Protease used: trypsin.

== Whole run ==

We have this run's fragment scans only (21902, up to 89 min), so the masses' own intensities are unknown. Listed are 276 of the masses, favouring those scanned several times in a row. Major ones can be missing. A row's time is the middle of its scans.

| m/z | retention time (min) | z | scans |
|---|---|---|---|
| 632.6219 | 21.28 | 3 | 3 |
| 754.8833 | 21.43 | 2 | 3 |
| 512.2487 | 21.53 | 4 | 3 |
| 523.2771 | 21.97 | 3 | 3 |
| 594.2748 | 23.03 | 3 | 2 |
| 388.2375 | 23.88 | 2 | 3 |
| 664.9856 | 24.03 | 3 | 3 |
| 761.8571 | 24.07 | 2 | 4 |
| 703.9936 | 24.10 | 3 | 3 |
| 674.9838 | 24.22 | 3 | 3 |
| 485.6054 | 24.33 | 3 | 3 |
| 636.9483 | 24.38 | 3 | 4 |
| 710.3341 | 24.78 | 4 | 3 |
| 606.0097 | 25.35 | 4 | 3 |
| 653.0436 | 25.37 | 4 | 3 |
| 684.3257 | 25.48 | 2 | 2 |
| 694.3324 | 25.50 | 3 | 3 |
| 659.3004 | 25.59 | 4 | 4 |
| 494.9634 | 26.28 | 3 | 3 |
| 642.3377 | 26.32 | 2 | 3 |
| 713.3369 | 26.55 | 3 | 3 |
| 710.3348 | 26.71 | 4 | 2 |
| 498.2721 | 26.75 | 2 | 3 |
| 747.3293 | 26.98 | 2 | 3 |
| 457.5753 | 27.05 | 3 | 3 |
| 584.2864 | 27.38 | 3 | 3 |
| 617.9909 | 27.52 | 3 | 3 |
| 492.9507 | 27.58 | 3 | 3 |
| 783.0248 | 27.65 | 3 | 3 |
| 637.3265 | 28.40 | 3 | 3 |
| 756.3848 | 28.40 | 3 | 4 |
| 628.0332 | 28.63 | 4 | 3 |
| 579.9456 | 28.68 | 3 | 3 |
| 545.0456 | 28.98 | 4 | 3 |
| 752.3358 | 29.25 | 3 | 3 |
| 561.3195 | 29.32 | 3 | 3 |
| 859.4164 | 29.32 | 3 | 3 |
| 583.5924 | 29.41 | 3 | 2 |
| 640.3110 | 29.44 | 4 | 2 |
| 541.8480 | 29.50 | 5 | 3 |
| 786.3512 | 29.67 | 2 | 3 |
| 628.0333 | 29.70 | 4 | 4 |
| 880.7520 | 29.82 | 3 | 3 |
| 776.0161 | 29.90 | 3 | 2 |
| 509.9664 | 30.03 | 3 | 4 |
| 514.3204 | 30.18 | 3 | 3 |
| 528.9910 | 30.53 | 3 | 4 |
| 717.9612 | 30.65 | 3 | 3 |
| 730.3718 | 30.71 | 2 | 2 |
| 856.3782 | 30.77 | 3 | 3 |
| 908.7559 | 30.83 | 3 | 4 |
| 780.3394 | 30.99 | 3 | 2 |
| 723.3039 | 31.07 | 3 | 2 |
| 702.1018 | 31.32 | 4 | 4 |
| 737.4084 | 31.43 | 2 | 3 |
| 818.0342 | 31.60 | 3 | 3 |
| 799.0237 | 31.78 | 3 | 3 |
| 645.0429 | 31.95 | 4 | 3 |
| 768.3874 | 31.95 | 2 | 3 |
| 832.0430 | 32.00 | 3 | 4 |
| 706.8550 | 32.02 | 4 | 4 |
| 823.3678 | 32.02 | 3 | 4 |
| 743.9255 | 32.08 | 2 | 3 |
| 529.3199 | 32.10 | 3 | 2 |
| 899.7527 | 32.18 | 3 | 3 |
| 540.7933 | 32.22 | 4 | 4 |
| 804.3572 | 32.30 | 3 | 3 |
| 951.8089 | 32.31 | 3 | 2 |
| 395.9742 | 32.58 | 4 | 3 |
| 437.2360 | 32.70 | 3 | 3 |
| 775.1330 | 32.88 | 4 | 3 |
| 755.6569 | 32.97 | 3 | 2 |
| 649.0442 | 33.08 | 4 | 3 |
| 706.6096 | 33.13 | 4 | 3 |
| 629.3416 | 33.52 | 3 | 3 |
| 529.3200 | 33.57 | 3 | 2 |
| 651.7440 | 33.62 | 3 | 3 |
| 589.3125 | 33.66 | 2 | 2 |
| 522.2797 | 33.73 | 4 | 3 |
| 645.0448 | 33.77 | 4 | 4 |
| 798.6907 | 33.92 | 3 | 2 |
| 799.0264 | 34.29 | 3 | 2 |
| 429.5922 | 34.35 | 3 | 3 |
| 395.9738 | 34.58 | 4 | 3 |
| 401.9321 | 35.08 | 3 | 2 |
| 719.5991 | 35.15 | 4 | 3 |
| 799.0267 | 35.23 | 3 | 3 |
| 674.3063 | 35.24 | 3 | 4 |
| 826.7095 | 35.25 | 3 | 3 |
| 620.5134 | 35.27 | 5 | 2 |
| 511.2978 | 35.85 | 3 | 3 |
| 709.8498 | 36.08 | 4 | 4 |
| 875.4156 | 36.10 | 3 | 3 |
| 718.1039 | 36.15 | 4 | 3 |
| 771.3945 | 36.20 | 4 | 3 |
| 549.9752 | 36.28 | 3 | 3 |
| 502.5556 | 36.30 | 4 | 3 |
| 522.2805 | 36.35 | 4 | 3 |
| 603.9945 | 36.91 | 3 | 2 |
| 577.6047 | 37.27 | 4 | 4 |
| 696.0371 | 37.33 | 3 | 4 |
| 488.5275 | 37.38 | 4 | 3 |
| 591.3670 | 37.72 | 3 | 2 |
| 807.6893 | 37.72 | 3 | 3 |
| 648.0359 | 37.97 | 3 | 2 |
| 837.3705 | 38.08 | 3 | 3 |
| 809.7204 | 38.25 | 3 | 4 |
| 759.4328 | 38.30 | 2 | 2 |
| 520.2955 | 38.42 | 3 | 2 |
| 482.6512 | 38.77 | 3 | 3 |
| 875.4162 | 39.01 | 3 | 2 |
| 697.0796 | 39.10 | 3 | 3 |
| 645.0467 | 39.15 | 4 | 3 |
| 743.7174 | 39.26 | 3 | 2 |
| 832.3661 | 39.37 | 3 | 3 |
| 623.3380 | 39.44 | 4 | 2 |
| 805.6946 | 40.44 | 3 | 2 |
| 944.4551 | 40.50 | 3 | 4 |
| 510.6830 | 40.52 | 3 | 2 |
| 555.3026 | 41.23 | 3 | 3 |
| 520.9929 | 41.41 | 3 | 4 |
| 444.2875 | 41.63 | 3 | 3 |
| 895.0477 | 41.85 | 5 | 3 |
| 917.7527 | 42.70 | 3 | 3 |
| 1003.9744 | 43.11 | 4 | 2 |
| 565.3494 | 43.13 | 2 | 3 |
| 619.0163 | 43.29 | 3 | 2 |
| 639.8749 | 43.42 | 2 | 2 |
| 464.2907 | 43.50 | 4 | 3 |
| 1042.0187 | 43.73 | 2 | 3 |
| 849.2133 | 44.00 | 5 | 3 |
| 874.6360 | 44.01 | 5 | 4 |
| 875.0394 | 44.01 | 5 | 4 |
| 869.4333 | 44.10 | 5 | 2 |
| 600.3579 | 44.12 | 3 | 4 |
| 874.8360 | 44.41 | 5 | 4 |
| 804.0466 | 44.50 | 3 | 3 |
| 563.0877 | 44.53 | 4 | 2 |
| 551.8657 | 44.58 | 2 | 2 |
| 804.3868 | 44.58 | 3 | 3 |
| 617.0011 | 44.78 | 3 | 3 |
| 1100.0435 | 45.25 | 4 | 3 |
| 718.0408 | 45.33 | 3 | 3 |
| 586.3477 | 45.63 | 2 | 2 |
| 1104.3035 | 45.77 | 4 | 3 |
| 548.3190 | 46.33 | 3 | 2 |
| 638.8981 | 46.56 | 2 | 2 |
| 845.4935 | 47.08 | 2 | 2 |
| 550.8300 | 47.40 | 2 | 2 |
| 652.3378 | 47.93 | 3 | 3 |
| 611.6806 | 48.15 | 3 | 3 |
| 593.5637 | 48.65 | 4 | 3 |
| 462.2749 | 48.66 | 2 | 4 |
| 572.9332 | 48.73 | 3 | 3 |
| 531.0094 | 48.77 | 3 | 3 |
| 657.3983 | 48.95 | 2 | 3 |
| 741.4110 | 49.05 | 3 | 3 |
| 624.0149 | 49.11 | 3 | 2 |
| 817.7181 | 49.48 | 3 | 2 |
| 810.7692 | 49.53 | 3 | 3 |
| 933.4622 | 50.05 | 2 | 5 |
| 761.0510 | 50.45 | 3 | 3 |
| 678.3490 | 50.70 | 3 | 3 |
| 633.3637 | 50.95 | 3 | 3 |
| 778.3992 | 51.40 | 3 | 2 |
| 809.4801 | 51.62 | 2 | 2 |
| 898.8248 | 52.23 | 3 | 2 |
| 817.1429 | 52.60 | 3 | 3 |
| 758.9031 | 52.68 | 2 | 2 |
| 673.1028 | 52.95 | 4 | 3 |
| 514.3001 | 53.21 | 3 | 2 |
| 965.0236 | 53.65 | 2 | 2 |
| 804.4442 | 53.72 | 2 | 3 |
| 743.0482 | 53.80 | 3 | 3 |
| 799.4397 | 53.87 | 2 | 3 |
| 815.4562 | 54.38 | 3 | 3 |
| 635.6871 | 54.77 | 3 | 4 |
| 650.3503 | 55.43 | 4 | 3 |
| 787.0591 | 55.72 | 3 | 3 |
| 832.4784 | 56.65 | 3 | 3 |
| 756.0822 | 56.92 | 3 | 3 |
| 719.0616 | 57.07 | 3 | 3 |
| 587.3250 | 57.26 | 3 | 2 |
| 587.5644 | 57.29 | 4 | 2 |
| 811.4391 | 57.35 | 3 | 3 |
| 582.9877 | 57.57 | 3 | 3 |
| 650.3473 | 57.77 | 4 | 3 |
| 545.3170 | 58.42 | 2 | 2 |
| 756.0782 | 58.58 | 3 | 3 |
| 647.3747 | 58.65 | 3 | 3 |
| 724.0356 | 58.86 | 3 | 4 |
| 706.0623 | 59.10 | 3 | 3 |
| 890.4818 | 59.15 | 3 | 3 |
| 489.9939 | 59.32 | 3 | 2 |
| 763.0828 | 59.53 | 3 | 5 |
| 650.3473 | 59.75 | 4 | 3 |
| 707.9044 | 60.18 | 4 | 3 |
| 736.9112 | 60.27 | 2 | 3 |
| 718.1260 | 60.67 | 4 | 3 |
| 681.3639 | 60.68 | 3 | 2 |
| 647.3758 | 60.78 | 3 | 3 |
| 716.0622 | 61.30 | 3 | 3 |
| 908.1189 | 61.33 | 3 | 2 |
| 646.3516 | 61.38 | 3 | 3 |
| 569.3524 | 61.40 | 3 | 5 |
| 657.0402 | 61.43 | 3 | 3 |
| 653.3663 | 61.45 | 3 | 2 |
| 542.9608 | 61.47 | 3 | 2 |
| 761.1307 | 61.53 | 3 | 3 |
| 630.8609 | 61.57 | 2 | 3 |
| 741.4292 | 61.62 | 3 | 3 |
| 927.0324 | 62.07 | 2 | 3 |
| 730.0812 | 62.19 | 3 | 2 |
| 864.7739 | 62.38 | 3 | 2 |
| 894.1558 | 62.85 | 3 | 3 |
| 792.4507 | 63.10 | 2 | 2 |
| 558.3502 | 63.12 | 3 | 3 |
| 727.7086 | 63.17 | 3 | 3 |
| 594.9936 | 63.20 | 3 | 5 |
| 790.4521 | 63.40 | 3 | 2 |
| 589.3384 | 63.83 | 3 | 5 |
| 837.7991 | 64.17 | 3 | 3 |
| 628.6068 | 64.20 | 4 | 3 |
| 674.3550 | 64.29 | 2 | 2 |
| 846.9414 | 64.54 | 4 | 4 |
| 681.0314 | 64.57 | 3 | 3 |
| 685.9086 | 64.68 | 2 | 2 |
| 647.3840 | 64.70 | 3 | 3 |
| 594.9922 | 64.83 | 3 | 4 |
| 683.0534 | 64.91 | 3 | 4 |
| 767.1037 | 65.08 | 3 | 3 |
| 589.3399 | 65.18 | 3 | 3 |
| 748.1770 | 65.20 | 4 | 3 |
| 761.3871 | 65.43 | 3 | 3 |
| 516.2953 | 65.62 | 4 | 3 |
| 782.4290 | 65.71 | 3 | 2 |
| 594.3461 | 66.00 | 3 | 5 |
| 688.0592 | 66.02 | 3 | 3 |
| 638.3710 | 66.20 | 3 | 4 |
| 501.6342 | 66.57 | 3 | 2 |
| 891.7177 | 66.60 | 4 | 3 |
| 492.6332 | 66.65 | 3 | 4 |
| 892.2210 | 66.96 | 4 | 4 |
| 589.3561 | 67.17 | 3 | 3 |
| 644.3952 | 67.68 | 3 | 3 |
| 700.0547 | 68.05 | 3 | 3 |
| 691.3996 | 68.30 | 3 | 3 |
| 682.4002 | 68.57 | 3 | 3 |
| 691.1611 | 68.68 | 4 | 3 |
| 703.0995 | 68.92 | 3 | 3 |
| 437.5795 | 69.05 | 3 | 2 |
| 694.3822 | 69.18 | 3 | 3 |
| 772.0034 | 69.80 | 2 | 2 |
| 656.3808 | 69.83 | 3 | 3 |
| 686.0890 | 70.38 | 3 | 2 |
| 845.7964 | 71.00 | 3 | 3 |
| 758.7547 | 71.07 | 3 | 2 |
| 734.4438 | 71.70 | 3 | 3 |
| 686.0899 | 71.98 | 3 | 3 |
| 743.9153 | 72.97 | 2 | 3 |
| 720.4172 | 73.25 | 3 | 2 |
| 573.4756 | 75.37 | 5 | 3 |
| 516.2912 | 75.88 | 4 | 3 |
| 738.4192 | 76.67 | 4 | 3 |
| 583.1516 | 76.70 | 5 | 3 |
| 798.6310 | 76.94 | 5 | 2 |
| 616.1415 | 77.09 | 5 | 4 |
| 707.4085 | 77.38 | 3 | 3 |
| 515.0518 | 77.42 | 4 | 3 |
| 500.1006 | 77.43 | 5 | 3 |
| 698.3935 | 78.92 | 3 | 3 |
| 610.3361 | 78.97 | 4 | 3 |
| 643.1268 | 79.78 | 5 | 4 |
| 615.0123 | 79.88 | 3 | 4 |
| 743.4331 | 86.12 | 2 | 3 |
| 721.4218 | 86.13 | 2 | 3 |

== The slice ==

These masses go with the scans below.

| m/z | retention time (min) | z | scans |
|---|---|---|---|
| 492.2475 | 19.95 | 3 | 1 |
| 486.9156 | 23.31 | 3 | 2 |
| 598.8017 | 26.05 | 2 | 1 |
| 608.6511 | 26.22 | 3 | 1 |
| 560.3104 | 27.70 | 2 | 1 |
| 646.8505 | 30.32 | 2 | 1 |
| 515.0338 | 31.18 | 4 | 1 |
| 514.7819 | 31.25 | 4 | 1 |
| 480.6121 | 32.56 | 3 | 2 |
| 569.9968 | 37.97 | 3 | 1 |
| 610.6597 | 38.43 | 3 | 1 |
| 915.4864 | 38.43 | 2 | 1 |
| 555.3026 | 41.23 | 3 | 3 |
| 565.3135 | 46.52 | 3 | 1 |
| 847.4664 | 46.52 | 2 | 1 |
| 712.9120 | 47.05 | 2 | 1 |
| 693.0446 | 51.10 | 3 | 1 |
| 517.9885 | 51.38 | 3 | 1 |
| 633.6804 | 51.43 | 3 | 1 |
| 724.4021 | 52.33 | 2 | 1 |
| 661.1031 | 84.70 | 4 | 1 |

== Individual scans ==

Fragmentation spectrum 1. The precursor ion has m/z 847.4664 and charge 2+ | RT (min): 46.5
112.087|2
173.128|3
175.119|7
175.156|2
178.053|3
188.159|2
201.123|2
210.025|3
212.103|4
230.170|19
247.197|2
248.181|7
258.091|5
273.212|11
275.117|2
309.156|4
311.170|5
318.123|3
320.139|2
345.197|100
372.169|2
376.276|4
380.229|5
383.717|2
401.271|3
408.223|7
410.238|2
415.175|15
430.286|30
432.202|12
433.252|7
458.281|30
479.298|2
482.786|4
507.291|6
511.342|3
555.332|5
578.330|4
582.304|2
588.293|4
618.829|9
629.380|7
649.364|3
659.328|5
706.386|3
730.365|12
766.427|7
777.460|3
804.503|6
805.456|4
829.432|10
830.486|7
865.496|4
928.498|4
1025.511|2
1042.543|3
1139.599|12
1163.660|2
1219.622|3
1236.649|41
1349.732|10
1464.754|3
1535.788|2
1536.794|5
Candidates: {"(+229.16)-DIPPNVVAAGVPC(+57.02)R": "very high, 99%"}
Peak annotations: 112.087 imm R-17 | 175.119 y1 | 212.103 internal-PN | 230.170 intact tag | 258.091 internal-PC(+57.02) | 309.156 internal-PPN | 311.170 internal-PNV | 318.123 y2-17 | 345.197 b1 | 408.223 internal-PPNV | 410.238 internal-PNVV | 415.175 y3-17 | 430.286 a2 | 432.202 y3 | 458.281 b2 | 507.291 internal-PPNVV | 555.332 b3 | 578.330 internal-PPNVVA | 588.293 y5 | 618.829 y12(2+) | 659.328 y6 | 730.365 y7 | 766.427 b5 | 829.432 y8 | 865.496 b6 | 928.498 y9 | 1025.511 y10-17 | 1042.543 y10 | 1139.599 y11 | 1163.660 b10 | 1219.622 y12-17 | 1236.649 y12 | 1349.732 y13

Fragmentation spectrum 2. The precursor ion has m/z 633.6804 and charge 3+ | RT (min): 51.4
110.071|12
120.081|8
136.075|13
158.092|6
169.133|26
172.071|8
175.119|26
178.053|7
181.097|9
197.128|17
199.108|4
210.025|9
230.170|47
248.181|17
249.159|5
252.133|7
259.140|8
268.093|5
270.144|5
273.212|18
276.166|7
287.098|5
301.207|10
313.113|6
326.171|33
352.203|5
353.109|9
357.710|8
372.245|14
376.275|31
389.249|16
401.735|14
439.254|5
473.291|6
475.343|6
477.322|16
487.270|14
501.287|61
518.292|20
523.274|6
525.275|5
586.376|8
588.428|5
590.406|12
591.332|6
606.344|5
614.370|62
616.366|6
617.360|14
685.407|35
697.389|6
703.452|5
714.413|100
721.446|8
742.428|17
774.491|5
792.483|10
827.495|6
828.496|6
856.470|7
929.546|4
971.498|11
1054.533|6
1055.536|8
Candidates: {"(+229.16)-AAELAGNDTIPVEITR": "high, 90%"}
Peak annotations: 158.092 y1-17 | 169.133 internal-PV-28 | 172.071 internal-GN | 175.119 y1 | 197.128 internal-PV | 230.170 intact tag | 259.140 y2-17 | 273.212 a1 | 276.166 y2 | 287.098 internal-GND | 301.207 b1 | 326.171 internal-PVE | 357.710 y6(2+) | 372.245 b2 | 389.249 y3 | 439.254 internal-IPVE | 473.291 a3 | 501.287 b3 | 518.292 y4 | 586.376 a4 | 614.370 b4 | 617.360 y5 | 685.407 b5 | 697.389 y6-17 | 714.413 y6 | 742.428 b6 | 827.495 y7 | 856.470 b7 | 971.498 b8 | 1054.533 b9-18

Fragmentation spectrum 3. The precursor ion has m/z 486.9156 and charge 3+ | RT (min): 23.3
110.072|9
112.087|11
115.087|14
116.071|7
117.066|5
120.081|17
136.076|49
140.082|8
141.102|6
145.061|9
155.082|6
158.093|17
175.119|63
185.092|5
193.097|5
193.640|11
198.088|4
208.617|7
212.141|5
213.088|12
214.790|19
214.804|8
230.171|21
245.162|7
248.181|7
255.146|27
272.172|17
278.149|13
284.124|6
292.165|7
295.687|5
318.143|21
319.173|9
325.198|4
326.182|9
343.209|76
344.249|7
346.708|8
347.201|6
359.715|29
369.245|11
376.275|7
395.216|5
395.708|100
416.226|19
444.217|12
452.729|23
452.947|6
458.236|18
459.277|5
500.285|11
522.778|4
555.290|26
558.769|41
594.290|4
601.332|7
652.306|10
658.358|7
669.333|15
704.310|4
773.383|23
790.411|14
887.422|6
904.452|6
Candidates: {"(+229.16)-RMTGDNPDAPR": "very high, 99%"}
Peak annotations: 112.087 imm R-17 | 158.093 y1-17 | 175.119 y1 | 185.092 internal-PD-28 | 193.640 b1(2+) | 213.088 internal-PD | 230.171 intact tag | 255.146 y2-17 | 272.172 y2 | 278.149 y5(2+) | 284.124 internal-PDA | 325.198 y3-18 | 326.182 y3-17 | 343.209 y3 | 395.708 b5(2+) | 444.217 b6-17(2+) | 452.729 b6(2+) | 458.236 y4 | 500.285 b2-17 | 555.290 y5 | 558.769 b8(2+) | 594.290 b9(2+) | 601.332 b3-17 | 652.306 y6-17 | 658.358 b4-17 | 669.333 y6 | 773.383 b5-17 | 790.411 b5 | 887.422 b6-17 | 904.452 b6

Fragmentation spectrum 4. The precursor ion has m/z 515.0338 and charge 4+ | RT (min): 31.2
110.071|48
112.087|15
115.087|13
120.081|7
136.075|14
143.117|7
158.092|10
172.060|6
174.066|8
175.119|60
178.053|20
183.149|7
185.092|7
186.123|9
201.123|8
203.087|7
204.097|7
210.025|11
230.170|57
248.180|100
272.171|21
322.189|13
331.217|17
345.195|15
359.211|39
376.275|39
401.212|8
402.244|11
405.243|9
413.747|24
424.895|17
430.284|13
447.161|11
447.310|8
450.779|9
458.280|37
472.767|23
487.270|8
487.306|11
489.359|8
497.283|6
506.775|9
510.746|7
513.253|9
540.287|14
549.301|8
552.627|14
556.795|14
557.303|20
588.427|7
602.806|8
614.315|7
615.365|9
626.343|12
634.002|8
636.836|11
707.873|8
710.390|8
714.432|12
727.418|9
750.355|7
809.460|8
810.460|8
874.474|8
Candidates: {"(+229.16)-EGARPISGDTGLRDVQR isolated at M+1": "moderate, 80%", "something unlisted": "very low, 20%"}
Peak annotations: 112.087 imm R-17 | 158.092 y1-17 | 175.119 y1 | 230.170 intact tag | 322.189 b4(2+) | 331.217 a1 | 359.211 b1 | 402.244 y3 | 472.767 y8(2+) | 487.270 b3 | 556.795 b9(2+) | 626.343 b4-17

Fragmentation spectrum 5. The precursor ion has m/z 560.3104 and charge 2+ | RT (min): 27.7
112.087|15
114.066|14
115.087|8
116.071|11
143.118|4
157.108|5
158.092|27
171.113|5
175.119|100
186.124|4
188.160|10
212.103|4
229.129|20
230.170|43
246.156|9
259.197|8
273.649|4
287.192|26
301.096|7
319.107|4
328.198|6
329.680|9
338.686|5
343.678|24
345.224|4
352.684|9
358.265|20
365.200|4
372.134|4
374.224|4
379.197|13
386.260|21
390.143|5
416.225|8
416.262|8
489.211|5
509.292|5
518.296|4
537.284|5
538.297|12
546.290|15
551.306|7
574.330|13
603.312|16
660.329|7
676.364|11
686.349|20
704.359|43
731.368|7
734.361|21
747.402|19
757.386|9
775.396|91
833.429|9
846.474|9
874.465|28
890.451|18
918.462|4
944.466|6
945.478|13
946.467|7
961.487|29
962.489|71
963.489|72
Candidates: {"(+229.16)-GVC(+57.02)GTAVAR": "very high, 99%"}
Peak annotations: 112.087 imm R-17 | 143.118 internal-AV-28 | 157.108 y1-18 | 158.092 y1-17 | 171.113 internal-AV | 175.119 y1 | 229.129 y2-17 | 230.170 intact tag | 246.156 y2 | 259.197 a1 | 287.192 b1 | 301.096 internal-C(+57.02)GT-18 | 319.107 internal-C(+57.02)GT | 328.198 y3-17 | 345.224 y3 | 358.265 a2 | 386.260 b2 | 390.143 internal-C(+57.02)GTA | 416.262 y4 | 518.296 a3 | 546.290 b3 | 551.306 prec-18(2+) | 574.330 y6 | 603.312 b4 | 676.364 a5 | 686.349 b5-18 | 704.359 b5 | 734.361 y7 | 747.402 a6 | 757.386 b6-18 | 775.396 b6 | 833.429 y8 | 846.474 a7 | 874.465 b7

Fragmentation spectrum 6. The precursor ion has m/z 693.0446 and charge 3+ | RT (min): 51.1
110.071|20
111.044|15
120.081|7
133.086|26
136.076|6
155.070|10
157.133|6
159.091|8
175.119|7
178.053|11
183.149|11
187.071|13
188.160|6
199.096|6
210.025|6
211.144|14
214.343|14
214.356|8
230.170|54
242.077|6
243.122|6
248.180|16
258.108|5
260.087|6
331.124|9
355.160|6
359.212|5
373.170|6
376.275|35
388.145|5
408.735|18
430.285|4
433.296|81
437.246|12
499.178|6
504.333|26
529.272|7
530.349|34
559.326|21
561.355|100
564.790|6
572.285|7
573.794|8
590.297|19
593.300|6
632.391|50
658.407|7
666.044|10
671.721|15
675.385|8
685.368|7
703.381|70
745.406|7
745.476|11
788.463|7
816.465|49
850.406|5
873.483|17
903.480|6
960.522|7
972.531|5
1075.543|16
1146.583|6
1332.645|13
Candidates: {"(+229.16)-EGSSLLGSDAGELAGAGK(+229.16)": "very high, 99%"}
Peak annotations: 187.071 internal-DA | 230.170 intact tag | 242.077 internal-GSD-18 | 258.108 internal-AGE | 260.087 internal-GSD | 331.124 internal-GSDA | 359.212 b1 | 373.170 internal-LGSD | 376.275 y1 | 433.296 y2 | 504.333 y3 | 561.355 y4 | 572.285 b4-18 | 590.297 b4 | 632.391 y5 | 675.385 a5 | 685.368 b5-18 | 703.381 b5 | 745.476 y6 | 816.465 b6 | 873.483 b7 | 960.522 b8 | 1075.543 b9 | 1146.583 b10 | 1332.645 b12

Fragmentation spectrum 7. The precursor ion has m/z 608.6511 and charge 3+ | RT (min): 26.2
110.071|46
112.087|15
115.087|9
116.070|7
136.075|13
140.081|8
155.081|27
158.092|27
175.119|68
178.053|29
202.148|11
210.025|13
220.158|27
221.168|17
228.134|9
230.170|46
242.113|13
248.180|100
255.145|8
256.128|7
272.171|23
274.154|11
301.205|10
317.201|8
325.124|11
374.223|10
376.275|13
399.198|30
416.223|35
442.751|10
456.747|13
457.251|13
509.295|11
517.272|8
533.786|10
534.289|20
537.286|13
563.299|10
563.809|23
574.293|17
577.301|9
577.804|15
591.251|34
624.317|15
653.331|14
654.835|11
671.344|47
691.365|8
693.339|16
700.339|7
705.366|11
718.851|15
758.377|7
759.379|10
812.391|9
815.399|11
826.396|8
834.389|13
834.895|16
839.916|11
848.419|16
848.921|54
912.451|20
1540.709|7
Candidates: {"(+229.16)-GETGPSGP(+15.99)VGP(+15.99)AGAVGPR": "very low, 25%", "(+229.16)-GETGPSGPVGP(+15.99)AGAVGP(+15.99)R": "very low, 5%", "something unlisted": "moderate, 70%"}
Peak annotations (first sequence): 112.087 imm R-17 | 158.092 y1-17 | 175.119 y1 | 255.145 y2-17 | 272.171 y2 | 416.223 b2 | 517.272 b3 | 533.786 y12(2+) | 574.293 b4 | 577.301 y13(2+) | 653.331 b5-18 | 671.344 b5 | 758.377 b6 | 815.399 b7

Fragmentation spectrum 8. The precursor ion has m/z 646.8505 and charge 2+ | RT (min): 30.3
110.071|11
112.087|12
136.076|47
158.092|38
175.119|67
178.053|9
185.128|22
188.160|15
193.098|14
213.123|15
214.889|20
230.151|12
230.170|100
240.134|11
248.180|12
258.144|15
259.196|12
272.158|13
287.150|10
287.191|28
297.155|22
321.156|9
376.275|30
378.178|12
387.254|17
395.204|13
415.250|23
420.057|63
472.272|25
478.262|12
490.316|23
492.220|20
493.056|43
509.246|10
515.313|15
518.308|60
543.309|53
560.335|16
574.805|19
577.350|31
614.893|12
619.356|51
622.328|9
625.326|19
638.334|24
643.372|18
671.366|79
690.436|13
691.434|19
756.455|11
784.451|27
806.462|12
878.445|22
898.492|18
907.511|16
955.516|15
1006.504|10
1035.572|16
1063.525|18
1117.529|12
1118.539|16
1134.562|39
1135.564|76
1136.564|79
Candidates: {"(+229.16)-GQGAQLNGYR": "very high, 99%"}
Peak annotations: 112.087 imm R-17 | 136.076 imm Y | 158.092 y1-17 | 175.119 y1 | 230.170 intact tag | 259.196 a1 | 287.191 b1 | 321.156 y2-17 | 378.178 y3-17 | 387.254 a2 | 395.204 y3 | 415.250 b2 | 472.272 b3 | 492.220 y4-17 | 509.246 y4 | 515.313 a4 | 543.309 b4 | 622.328 y5 | 638.334 prec-17(2+) | 643.372 a5 | 671.366 b5 | 756.455 a6 | 784.451 b6 | 878.445 y8 | 898.492 b7 | 955.516 b8 | 1006.504 y9

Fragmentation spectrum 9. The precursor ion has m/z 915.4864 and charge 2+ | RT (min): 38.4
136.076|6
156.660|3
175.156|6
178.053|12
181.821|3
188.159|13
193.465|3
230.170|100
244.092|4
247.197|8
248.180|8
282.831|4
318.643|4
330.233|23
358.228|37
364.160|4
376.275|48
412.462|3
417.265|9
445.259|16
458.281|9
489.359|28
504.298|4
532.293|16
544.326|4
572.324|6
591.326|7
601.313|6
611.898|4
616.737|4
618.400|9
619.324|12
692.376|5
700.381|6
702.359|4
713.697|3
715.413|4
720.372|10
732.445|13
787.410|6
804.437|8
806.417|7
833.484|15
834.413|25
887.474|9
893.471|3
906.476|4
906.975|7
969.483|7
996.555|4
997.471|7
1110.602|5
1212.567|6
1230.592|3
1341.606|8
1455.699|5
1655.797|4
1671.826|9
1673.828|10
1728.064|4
Candidates: {"(+229.16)-QSSSTNYTNELK(+229.16)": "very high, 99%"}
Peak annotations: 136.076 imm Y | 230.170 intact tag | 244.092 internal-NE | 330.233 a1 | 358.228 b1 | 376.275 y1 | 417.265 a2 | 445.259 b2 | 489.359 y2 | 504.298 a3 | 532.293 b3 | 591.326 a4 | 601.313 b4-18 | 618.400 y3 | 619.324 b4 | 692.376 a5 | 702.359 b5-18 | 715.413 y4-17 | 720.372 b5 | 732.445 y4 | 806.417 a6 | 833.484 y5 | 834.413 b6 | 906.476 prec-18(2+) | 906.975 prec-17(2+) | 969.483 a7 | 996.555 y6 | 997.471 b7 | 1110.602 y7 | 1212.567 b9 | 1341.606 b10 | 1455.699 y11-17

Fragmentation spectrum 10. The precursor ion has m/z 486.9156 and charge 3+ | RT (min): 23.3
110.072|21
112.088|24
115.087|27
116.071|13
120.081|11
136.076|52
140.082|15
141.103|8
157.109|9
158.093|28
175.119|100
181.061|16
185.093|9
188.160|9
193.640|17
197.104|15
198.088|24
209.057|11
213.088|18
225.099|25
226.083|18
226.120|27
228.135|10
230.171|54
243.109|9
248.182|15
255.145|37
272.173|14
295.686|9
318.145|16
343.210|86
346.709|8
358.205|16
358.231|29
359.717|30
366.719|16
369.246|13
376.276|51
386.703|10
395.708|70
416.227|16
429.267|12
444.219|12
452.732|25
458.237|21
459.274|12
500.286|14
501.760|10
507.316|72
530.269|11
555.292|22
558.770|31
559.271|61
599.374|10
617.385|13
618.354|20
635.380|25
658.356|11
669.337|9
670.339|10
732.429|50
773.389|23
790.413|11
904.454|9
The same precursor as scan 3 and at about the same time. The peaks in common include that scan's b6(2+), b8(2+), y1, y2, y3, y4, y5 and y6.
Candidates: {"(+229.16)-RMTGDNPDAPR": "very high, 99%"}
Peak annotations: 112.088 imm R-17 | 157.109 y1-18 | 158.093 y1-17 | 175.119 y1 | 193.640 b1(2+) | 230.171 intact tag | 255.145 y2-17 | 272.173 y2 | 343.210 y3 | 386.703 b5-18(2+) | 395.708 b5(2+) | 444.219 b6-17(2+) | 452.732 b6(2+) | 458.237 y4 | 500.286 b2-17 | 555.292 y5 | 558.770 b8(2+) | 618.354 b3 | 658.356 b4-17 | 669.337 y6 | 773.389 b5-17 | 790.413 b5 | 904.454 b6

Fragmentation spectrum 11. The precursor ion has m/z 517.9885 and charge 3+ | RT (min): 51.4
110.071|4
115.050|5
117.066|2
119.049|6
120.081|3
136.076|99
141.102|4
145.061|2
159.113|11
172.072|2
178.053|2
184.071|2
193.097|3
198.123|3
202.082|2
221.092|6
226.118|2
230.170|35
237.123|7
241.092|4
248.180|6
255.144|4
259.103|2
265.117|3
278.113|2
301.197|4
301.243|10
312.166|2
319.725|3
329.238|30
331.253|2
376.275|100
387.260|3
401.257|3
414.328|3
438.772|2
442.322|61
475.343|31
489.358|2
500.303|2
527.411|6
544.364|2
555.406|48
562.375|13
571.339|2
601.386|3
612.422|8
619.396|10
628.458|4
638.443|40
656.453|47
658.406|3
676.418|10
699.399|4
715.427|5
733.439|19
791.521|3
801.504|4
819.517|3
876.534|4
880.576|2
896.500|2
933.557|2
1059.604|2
Candidates: {"(+229.16)-VLITYGGGSVK(+229.16)": "very high, 99%"}
Peak annotations: 115.050 internal-GG | 117.066 internal-GS-28 | 136.076 imm Y | 145.061 internal-GS | 172.072 internal-GGG | 184.071 internal-GGS-18 | 193.097 internal-YG-28 | 202.082 internal-GGS | 221.092 internal-YG | 230.170 intact tag | 237.123 internal-TY-28 | 259.103 internal-GGGS | 265.117 internal-TY | 278.113 internal-YGG | 301.197 y4-18(2+) | 301.243 a1 | 329.238 b1 | 376.275 y1 | 414.328 a2 | 442.322 b2 | 475.343 y2 | 527.411 a3 | 544.364 y3-18 | 555.406 b3 | 562.375 y3 | 601.386 y4-18 | 619.396 y4 | 628.458 a4 | 638.443 b4-18 | 656.453 b4 | 658.406 y5-18 | 676.418 y5 | 715.427 y6-18 | 733.439 y6 | 791.521 a5 | 801.504 b5-18 | 819.517 b5 | 876.534 b6 | 896.500 y7 | 933.557 b7 | 1059.604 b9-18

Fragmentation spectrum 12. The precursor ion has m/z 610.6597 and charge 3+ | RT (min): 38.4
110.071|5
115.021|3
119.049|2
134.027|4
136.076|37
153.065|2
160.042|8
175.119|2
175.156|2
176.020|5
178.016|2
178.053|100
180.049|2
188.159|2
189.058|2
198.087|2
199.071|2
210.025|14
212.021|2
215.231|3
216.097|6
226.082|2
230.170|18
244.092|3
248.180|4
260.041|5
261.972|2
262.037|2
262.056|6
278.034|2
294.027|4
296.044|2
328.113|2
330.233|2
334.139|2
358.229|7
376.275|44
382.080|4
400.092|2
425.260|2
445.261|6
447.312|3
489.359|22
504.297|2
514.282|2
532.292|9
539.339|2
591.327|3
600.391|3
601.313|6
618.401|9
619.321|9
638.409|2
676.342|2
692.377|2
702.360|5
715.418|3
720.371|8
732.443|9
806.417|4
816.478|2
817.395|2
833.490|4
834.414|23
The same neutral mass as scan 9, at another charge and at about the same time. Recurring here: that scan's b4, b5, b6, y1, y2, y3, y4 and y5.
Candidates: {"(+229.16)-QSSSTNYTNELK(+229.16)": "very high, 99%"}
Peak annotations: 136.076 imm Y | 198.087 internal-TN-18 | 216.097 internal-TN | 226.082 internal-NE-18 | 230.170 intact tag | 244.092 internal-NE | 330.233 a1 | 358.229 b1 | 376.275 y1 | 445.261 b2 | 489.359 y2 | 504.297 a3 | 514.282 b3-18 | 532.292 b3 | 591.327 a4 | 600.391 y3-18 | 601.313 b4-18 | 618.401 y3 | 619.321 b4 | 692.377 a5 | 702.360 b5-18 | 715.418 y4-17 | 720.371 b5 | 732.443 y4 | 806.417 a6 | 817.395 b6-17 | 833.490 y5 | 834.414 b6

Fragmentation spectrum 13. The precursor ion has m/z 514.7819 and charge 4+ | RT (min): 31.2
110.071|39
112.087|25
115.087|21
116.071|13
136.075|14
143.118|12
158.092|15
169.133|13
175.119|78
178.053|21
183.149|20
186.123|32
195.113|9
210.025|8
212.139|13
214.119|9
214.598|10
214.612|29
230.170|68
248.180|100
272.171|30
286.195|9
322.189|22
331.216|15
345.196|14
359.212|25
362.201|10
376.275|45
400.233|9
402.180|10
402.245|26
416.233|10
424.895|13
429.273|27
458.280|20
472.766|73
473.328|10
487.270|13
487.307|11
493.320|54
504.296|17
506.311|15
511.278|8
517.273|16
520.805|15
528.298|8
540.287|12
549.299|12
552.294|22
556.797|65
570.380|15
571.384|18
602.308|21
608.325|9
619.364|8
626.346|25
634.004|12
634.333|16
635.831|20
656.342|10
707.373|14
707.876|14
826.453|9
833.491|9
Candidates: {"(+229.16)-EGARPISGDTGLRDVQR": "very high, 99%"}
Peak annotations: 112.087 imm R-17 | 158.092 y1-17 | 175.119 y1 | 230.170 intact tag | 322.189 b4(2+) | 331.216 a1 | 359.212 b1 | 362.201 b5-17(2+) | 402.245 y3 | 416.233 b2 | 472.766 y8(2+) | 487.270 b3 | 517.273 y4 | 552.294 b14(3+) | 556.797 b9(2+) | 602.308 y11(2+) | 626.346 b4-17 | 635.831 b11(2+) | 656.342 y5-17 | 707.373 y13(2+) | 707.876 y13(2+) 13C | 826.453 y7-17

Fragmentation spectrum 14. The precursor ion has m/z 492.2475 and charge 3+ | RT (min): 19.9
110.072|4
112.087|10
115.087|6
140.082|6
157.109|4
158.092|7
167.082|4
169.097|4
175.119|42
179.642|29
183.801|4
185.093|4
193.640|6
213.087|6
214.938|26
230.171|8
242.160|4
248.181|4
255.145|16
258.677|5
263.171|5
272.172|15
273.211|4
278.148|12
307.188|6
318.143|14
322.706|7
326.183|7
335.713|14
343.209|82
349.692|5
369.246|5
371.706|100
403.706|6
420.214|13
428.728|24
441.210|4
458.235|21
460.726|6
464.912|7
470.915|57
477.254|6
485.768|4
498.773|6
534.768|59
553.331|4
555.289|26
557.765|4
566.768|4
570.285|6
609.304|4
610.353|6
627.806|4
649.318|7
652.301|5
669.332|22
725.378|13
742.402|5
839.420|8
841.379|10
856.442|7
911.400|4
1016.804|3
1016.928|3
Compared with scan 3, this peptide measures about 16.00 Da heavier. Recurring here: scan 3's b1(2+), y1, y2, y3, y4, y5, y5(2+) and y6. Shifted by that mass, divided by the ion's charge: that scan's b5(2+) to 403.706, b6(2+) to 460.726, b8(2+) to 566.768.
Candidates: {"(+229.16)-RM(+15.99)TGDNPDAPR": "very high, 99%"}
Peak annotations: 112.087 imm R-17 | 157.109 y1-18 | 158.092 y1-17 | 175.119 y1 | 193.640 b1(2+) | 230.171 intact tag | 255.145 y2-17 | 272.172 y2 | 278.148 y5(2+) | 326.183 y3-17 | 343.209 y3 | 403.706 b5(2+) | 441.210 y4-17 | 458.235 y4 | 460.726 b6(2+) | 470.915 prec-64(3+) | 555.289 y5 | 557.765 b8-18(2+) | 566.768 b8(2+) | 652.301 y6-17 | 669.332 y6 | 742.402 b5-64 | 841.379 y8

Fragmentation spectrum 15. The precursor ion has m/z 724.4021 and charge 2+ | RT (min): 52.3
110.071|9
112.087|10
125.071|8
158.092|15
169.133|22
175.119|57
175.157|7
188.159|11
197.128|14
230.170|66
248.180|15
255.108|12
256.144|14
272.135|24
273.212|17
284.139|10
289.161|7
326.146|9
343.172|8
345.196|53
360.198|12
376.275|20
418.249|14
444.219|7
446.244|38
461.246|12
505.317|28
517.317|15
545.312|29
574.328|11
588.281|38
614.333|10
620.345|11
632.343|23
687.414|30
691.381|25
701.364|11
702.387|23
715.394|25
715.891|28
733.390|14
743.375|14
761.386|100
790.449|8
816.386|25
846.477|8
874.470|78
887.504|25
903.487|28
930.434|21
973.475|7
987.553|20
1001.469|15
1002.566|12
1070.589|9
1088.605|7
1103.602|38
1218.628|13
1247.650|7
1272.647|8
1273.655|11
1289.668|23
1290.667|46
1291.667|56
Candidates: {"(+229.16)-DTVSELLTANR": "very high, 99%"}
Peak annotations: 112.087 imm R-17 | 158.092 y1-17 | 175.119 y1 | 230.170 intact tag | 272.135 y2-17 | 289.161 y2 | 343.172 y3-17 | 345.196 b1 | 360.198 y3 | 418.249 a2 | 444.219 y4-17 | 446.244 b2 | 461.246 y4 | 517.317 a3 | 545.312 b3 | 574.328 y5 | 614.333 b4-18 | 632.343 b4 | 687.414 y6 | 715.394 prec-18(2+) | 715.891 prec-17(2+) | 733.390 a5 | 743.375 b5-18 | 761.386 b5 | 846.477 a6 | 874.470 b6 | 903.487 y8 | 987.553 b7 | 1070.589 b8-18 | 1088.605 b8 | 1103.602 y10

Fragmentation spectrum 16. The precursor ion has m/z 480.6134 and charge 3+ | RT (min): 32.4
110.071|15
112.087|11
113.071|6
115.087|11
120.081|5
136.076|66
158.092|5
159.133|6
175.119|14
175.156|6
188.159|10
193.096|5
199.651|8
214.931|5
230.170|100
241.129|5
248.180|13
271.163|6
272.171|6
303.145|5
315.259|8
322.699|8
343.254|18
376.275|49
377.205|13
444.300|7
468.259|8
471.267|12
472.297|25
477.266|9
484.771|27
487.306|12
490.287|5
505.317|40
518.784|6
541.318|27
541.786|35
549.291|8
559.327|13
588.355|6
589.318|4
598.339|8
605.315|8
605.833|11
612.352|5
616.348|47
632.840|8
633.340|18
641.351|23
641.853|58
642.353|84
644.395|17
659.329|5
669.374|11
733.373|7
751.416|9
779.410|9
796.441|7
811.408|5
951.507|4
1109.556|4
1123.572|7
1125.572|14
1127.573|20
Candidates: {"(+229.16)-LESGYREK(+229.16)": "very high, 99%"}
Peak annotations: 112.087 imm R-17 | 136.076 imm Y | 230.170 intact tag | 315.259 a1 | 322.699 y3-17(2+) | 343.254 b1 | 376.275 y1 | 444.300 a2 | 468.259 b6(2+) | 472.297 b2 | 484.771 y6(2+) | 487.306 y2-18 | 505.317 y2 | 541.318 b3-18 | 549.291 y7(2+) | 559.327 b3 | 588.355 a4 | 598.339 b4-18 | 616.348 b4 | 644.395 y3-17 | 751.416 a5 | 779.410 b5 | 951.507 y6-17

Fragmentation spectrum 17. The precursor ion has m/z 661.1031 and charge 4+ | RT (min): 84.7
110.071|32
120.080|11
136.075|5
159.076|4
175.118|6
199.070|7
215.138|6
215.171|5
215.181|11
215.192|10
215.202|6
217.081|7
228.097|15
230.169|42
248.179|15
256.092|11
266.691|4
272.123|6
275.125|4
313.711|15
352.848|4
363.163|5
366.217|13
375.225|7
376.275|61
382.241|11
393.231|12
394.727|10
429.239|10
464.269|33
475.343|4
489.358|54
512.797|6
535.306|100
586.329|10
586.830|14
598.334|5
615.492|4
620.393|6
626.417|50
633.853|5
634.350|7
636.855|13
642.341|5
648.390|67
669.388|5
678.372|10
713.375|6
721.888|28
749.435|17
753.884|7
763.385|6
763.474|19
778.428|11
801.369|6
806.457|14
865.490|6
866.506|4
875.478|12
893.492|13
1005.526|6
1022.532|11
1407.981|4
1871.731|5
Candidates: {"(+229.16)-YAALTGSELSM(+15.99)TFNFHHLK(+229.16)": "very high, 99%"}
Peak annotations: 110.071 imm H | 120.080 imm F | 136.075 imm Y | 159.076 internal-TG | 199.070 internal-SE-18 | 215.138 internal-LT | 217.081 internal-SE | 230.169 intact tag | 275.125 internal-HH | 313.711 y3(2+) | 363.163 internal-TFN | 376.275 y1 | 382.241 y4(2+) | 393.231 b1 | 464.269 b2 | 489.358 y2 | 512.797 y6(2+) | 535.306 b3 | 586.329 y7(2+) | 586.830 y7(2+) 13C | 620.393 a4 | 626.417 y3 | 636.855 y8(2+) | 648.390 b4 | 721.888 y10-64(2+) | 749.435 b5 | 753.884 y10(2+) | 763.474 y4 | 806.457 b6 | 865.490 a7 | 875.478 b7-18 | 893.492 b7 | 1022.532 b8

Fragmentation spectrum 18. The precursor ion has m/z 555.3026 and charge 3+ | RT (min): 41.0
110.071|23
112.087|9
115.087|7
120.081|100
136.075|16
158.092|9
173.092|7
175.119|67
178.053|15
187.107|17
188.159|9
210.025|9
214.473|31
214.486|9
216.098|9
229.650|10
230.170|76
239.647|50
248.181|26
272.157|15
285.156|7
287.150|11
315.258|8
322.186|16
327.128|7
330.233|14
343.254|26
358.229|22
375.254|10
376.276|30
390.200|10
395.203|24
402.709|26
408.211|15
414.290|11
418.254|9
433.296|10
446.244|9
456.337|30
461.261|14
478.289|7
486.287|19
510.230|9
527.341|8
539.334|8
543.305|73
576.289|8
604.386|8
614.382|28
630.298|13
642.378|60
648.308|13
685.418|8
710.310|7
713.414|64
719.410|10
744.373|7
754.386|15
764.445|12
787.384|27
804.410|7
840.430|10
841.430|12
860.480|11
Candidates: {"(+229.16)-QQGVAFPNDFRR": "very high, 99%"}
Peak annotations: 112.087 imm R-17 | 120.081 imm F | 158.092 y1-17 | 175.119 y1 | 230.170 intact tag | 239.647 y3(2+) | 285.156 internal-QGV | 327.128 internal-PND | 330.233 a1 | 358.229 b1 | 402.709 y6(2+) | 461.261 y3-17 | 478.289 y3 | 486.287 b2 | 543.305 b3 | 576.289 y4-17 | 614.382 a4 | 630.298 internal-PNDFR | 642.378 b4 | 685.418 a5 | 713.414 b5 | 787.384 y6-17 | 804.410 y6 | 860.480 b6

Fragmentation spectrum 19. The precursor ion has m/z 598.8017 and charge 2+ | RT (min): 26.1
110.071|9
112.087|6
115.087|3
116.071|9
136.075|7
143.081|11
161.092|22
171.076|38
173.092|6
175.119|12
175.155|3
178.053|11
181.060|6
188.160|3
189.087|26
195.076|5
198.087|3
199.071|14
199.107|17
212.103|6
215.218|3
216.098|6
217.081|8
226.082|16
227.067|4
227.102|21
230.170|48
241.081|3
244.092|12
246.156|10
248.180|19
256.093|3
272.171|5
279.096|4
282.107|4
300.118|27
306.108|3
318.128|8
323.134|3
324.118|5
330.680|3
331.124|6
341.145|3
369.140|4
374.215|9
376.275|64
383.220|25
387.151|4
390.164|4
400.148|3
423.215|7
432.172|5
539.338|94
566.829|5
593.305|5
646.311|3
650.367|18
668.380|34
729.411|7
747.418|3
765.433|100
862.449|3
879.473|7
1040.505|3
Candidates: {"TSENPEYK(+229.16)": "very high, 99%"}
Peak annotations: 136.075 imm Y | 161.092 a2 | 171.076 b2-18 | 189.087 b2 | 199.071 internal-SE-18 | 199.107 internal-PE-28 | 212.103 internal-NP | 216.098 internal-EN-28 | 217.081 internal-SE | 226.082 internal-EN-18 | 227.102 internal-PE | 230.170 intact tag | 244.092 internal-EN | 300.118 b3-18 | 318.128 b3 | 323.134 internal-ENP-18 | 331.124 internal-SEN | 341.145 internal-ENP | 374.215 y4-18(2+) | 376.275 y1 | 383.220 y4(2+) | 390.164 internal-PEY | 432.172 b4 | 539.338 y2 | 650.367 y3-18 | 668.380 y3 | 747.418 y4-18 | 765.433 y4 | 862.449 y5-17 | 879.473 y5

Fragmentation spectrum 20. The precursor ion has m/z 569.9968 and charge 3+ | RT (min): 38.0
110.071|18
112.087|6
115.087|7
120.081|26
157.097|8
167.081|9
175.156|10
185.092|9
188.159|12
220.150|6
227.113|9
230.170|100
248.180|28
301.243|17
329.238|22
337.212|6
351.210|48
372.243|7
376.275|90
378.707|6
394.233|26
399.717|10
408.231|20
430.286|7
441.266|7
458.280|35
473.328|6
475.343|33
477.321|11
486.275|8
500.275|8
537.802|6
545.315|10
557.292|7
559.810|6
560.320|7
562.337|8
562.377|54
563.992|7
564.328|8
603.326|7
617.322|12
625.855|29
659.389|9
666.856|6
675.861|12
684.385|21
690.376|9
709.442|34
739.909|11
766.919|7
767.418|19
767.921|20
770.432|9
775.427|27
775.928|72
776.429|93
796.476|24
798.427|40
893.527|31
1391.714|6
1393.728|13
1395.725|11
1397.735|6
Candidates: {"(+229.16)-VESRNPSFSVK(+229.16)": "very high, 99%"}
Peak annotations: 112.087 imm R-17 | 120.081 imm F | 157.097 internal-PS-28 | 167.081 internal-PS-18 | 185.092 internal-PS | 230.170 intact tag | 301.243 a1 | 329.238 b1 | 351.210 b4(2+) | 376.275 y1 | 399.717 b5-17(2+) | 408.231 b5(2+) | 430.286 a2 | 458.280 b2 | 475.343 y2 | 500.275 b7(2+) | 545.315 b3 | 562.377 y3 | 563.992 prec-18(3+) | 564.328 prec-18(3+) 13C | 617.322 b9(2+) | 625.855 y9(2+) | 666.856 b10(2+) | 684.385 b4-17 | 690.376 y10(2+) | 709.442 y4 | 796.476 y5 | 798.427 b5-17 | 893.527 y6

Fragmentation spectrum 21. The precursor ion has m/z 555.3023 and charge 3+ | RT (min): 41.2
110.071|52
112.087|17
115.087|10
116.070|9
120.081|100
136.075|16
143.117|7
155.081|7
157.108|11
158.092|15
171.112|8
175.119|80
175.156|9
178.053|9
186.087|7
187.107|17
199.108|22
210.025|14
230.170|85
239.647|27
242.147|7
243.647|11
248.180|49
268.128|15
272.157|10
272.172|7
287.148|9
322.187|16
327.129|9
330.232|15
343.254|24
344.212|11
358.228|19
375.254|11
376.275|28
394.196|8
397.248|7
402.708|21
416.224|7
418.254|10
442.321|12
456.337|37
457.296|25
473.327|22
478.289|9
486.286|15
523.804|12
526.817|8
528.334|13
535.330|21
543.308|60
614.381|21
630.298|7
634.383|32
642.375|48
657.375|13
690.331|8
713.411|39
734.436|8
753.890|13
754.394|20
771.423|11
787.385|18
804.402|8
Same precursor as scan 18 and at about the same time. The peaks in common include scan 18's b3, b4, b5, y1, y3, y3(2+), y6 and y6(2+).
Candidates: {"(+229.16)-QQGVAFPNDFRR": "very high, 99%"}
Peak annotations: 112.087 imm R-17 | 120.081 imm F | 157.108 y1-18 | 158.092 y1-17 | 175.119 y1 | 230.170 intact tag | 239.647 y3(2+) | 327.129 internal-PND | 330.232 a1 | 358.228 b1 | 394.196 y6-17(2+) | 402.708 y6(2+) | 478.289 y3 | 486.286 b2 | 543.308 b3 | 614.381 a4 | 630.298 internal-PNDFR | 642.375 b4 | 690.331 y5-17 | 713.411 b5 | 787.385 y6-17 | 804.402 y6

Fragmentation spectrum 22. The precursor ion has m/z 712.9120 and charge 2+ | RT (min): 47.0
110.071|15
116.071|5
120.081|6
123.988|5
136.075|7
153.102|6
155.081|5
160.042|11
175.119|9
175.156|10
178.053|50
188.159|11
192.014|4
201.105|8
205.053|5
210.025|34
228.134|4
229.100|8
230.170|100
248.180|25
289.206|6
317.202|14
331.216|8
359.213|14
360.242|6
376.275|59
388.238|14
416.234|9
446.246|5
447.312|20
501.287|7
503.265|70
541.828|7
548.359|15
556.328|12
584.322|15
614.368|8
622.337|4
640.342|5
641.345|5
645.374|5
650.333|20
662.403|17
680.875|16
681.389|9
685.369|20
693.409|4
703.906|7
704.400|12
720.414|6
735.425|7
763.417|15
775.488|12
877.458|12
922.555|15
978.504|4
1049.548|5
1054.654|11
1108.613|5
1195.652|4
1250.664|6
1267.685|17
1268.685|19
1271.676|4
Candidates: {"(+229.16)-SADFLNTAK(+229.16)": "very high, 99%"}
Peak annotations: 120.081 imm F | 230.170 intact tag | 289.206 a1 | 317.202 b1 | 360.242 a2 | 376.275 y1 | 388.238 b2 | 447.312 y2 | 503.265 b3 | 548.359 y3 | 622.337 a4 | 645.374 y4-17 | 650.333 b4 | 662.403 y4 | 703.906 prec-18(2+) | 704.400 prec-17(2+) | 735.425 a5 | 763.417 b5 | 775.488 y5 | 877.458 b6 | 922.555 y6 | 978.504 b7 | 1049.548 b8 | 1108.613 y8

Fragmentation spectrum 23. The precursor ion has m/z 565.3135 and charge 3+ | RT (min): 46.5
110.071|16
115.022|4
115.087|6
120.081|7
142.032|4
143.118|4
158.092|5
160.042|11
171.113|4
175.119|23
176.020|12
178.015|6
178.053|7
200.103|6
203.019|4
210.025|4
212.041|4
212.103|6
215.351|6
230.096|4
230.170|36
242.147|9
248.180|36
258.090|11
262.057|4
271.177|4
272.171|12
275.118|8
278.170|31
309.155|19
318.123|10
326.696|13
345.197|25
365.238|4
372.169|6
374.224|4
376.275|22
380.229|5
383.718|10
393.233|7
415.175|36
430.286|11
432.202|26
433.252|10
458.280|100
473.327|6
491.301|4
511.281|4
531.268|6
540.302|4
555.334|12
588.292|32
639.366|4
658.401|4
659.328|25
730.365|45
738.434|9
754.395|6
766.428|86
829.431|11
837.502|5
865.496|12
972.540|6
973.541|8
Same neutral mass as scan 1, at another charge and at about the same time. Recurring here: that scan's b5, b6, y1, y3, y5, y6, y7 and y8.
Candidates: {"(+229.16)-DIPPNVVAAGVPC(+57.02)R": "very high, 99%"}
Peak annotations: 143.118 internal-VA-28 | 158.092 y1-17 | 171.113 internal-VA | 175.119 y1 | 200.103 internal-AAG | 212.103 internal-PN | 230.096 internal-PC(+57.02)-28 | 230.170 intact tag | 242.147 internal-VAA | 258.090 internal-PC(+57.02) | 309.155 internal-PPN | 318.123 y2-17 | 345.197 b1 | 415.175 y3-17 | 430.286 a2 | 432.202 y3 | 458.280 b2 | 531.268 y4 | 555.334 b3 | 588.292 y5 | 659.328 y6 | 730.365 y7 | 738.434 a5 | 766.428 b5 | 829.431 y8 | 837.502 a6 | 865.496 b6

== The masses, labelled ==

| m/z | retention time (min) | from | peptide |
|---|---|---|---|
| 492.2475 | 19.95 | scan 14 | (+229.16)-RM(+15.99)TGDNPDAPR |
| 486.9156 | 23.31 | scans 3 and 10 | (+229.16)-RMTGDNPDAPR |
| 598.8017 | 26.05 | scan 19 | TSENPEYK(+229.16) |
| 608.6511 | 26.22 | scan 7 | (+229.16)-GETGPSGP(+15.99)VGP(+15.99)AGAVGPR (only a guess) |
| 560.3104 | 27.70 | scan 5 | (+229.16)-GVC(+57.02)GTAVAR |
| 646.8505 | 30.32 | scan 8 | (+229.16)-GQGAQLNGYR |
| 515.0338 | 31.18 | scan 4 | (+229.16)-EGARPISGDTGLRDVQR isolated at M+1 (uncertain) |
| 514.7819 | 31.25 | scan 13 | (+229.16)-EGARPISGDTGLRDVQR |
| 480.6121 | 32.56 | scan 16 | (+229.16)-LESGYREK(+229.16) |
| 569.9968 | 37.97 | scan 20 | (+229.16)-VESRNPSFSVK(+229.16) |
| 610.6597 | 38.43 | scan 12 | (+229.16)-QSSSTNYTNELK(+229.16) |
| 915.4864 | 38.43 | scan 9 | (+229.16)-QSSSTNYTNELK(+229.16) |
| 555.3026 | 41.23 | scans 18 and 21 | (+229.16)-QQGVAFPNDFRR |
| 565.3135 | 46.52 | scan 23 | (+229.16)-DIPPNVVAAGVPC(+57.02)R |
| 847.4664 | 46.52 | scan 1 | (+229.16)-DIPPNVVAAGVPC(+57.02)R |
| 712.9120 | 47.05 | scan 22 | (+229.16)-SADFLNTAK(+229.16) |
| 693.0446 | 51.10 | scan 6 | (+229.16)-EGSSLLGSDAGELAGAGK(+229.16) |
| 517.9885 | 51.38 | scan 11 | (+229.16)-VLITYGGGSVK(+229.16) |
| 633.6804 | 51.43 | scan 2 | (+229.16)-AAELAGNDTIPVEITR |
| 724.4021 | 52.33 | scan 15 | (+229.16)-DTVSELLTANR |
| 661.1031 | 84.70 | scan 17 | (+229.16)-YAALTGSELSM(+15.99)TFNFHHLK(+229.16) |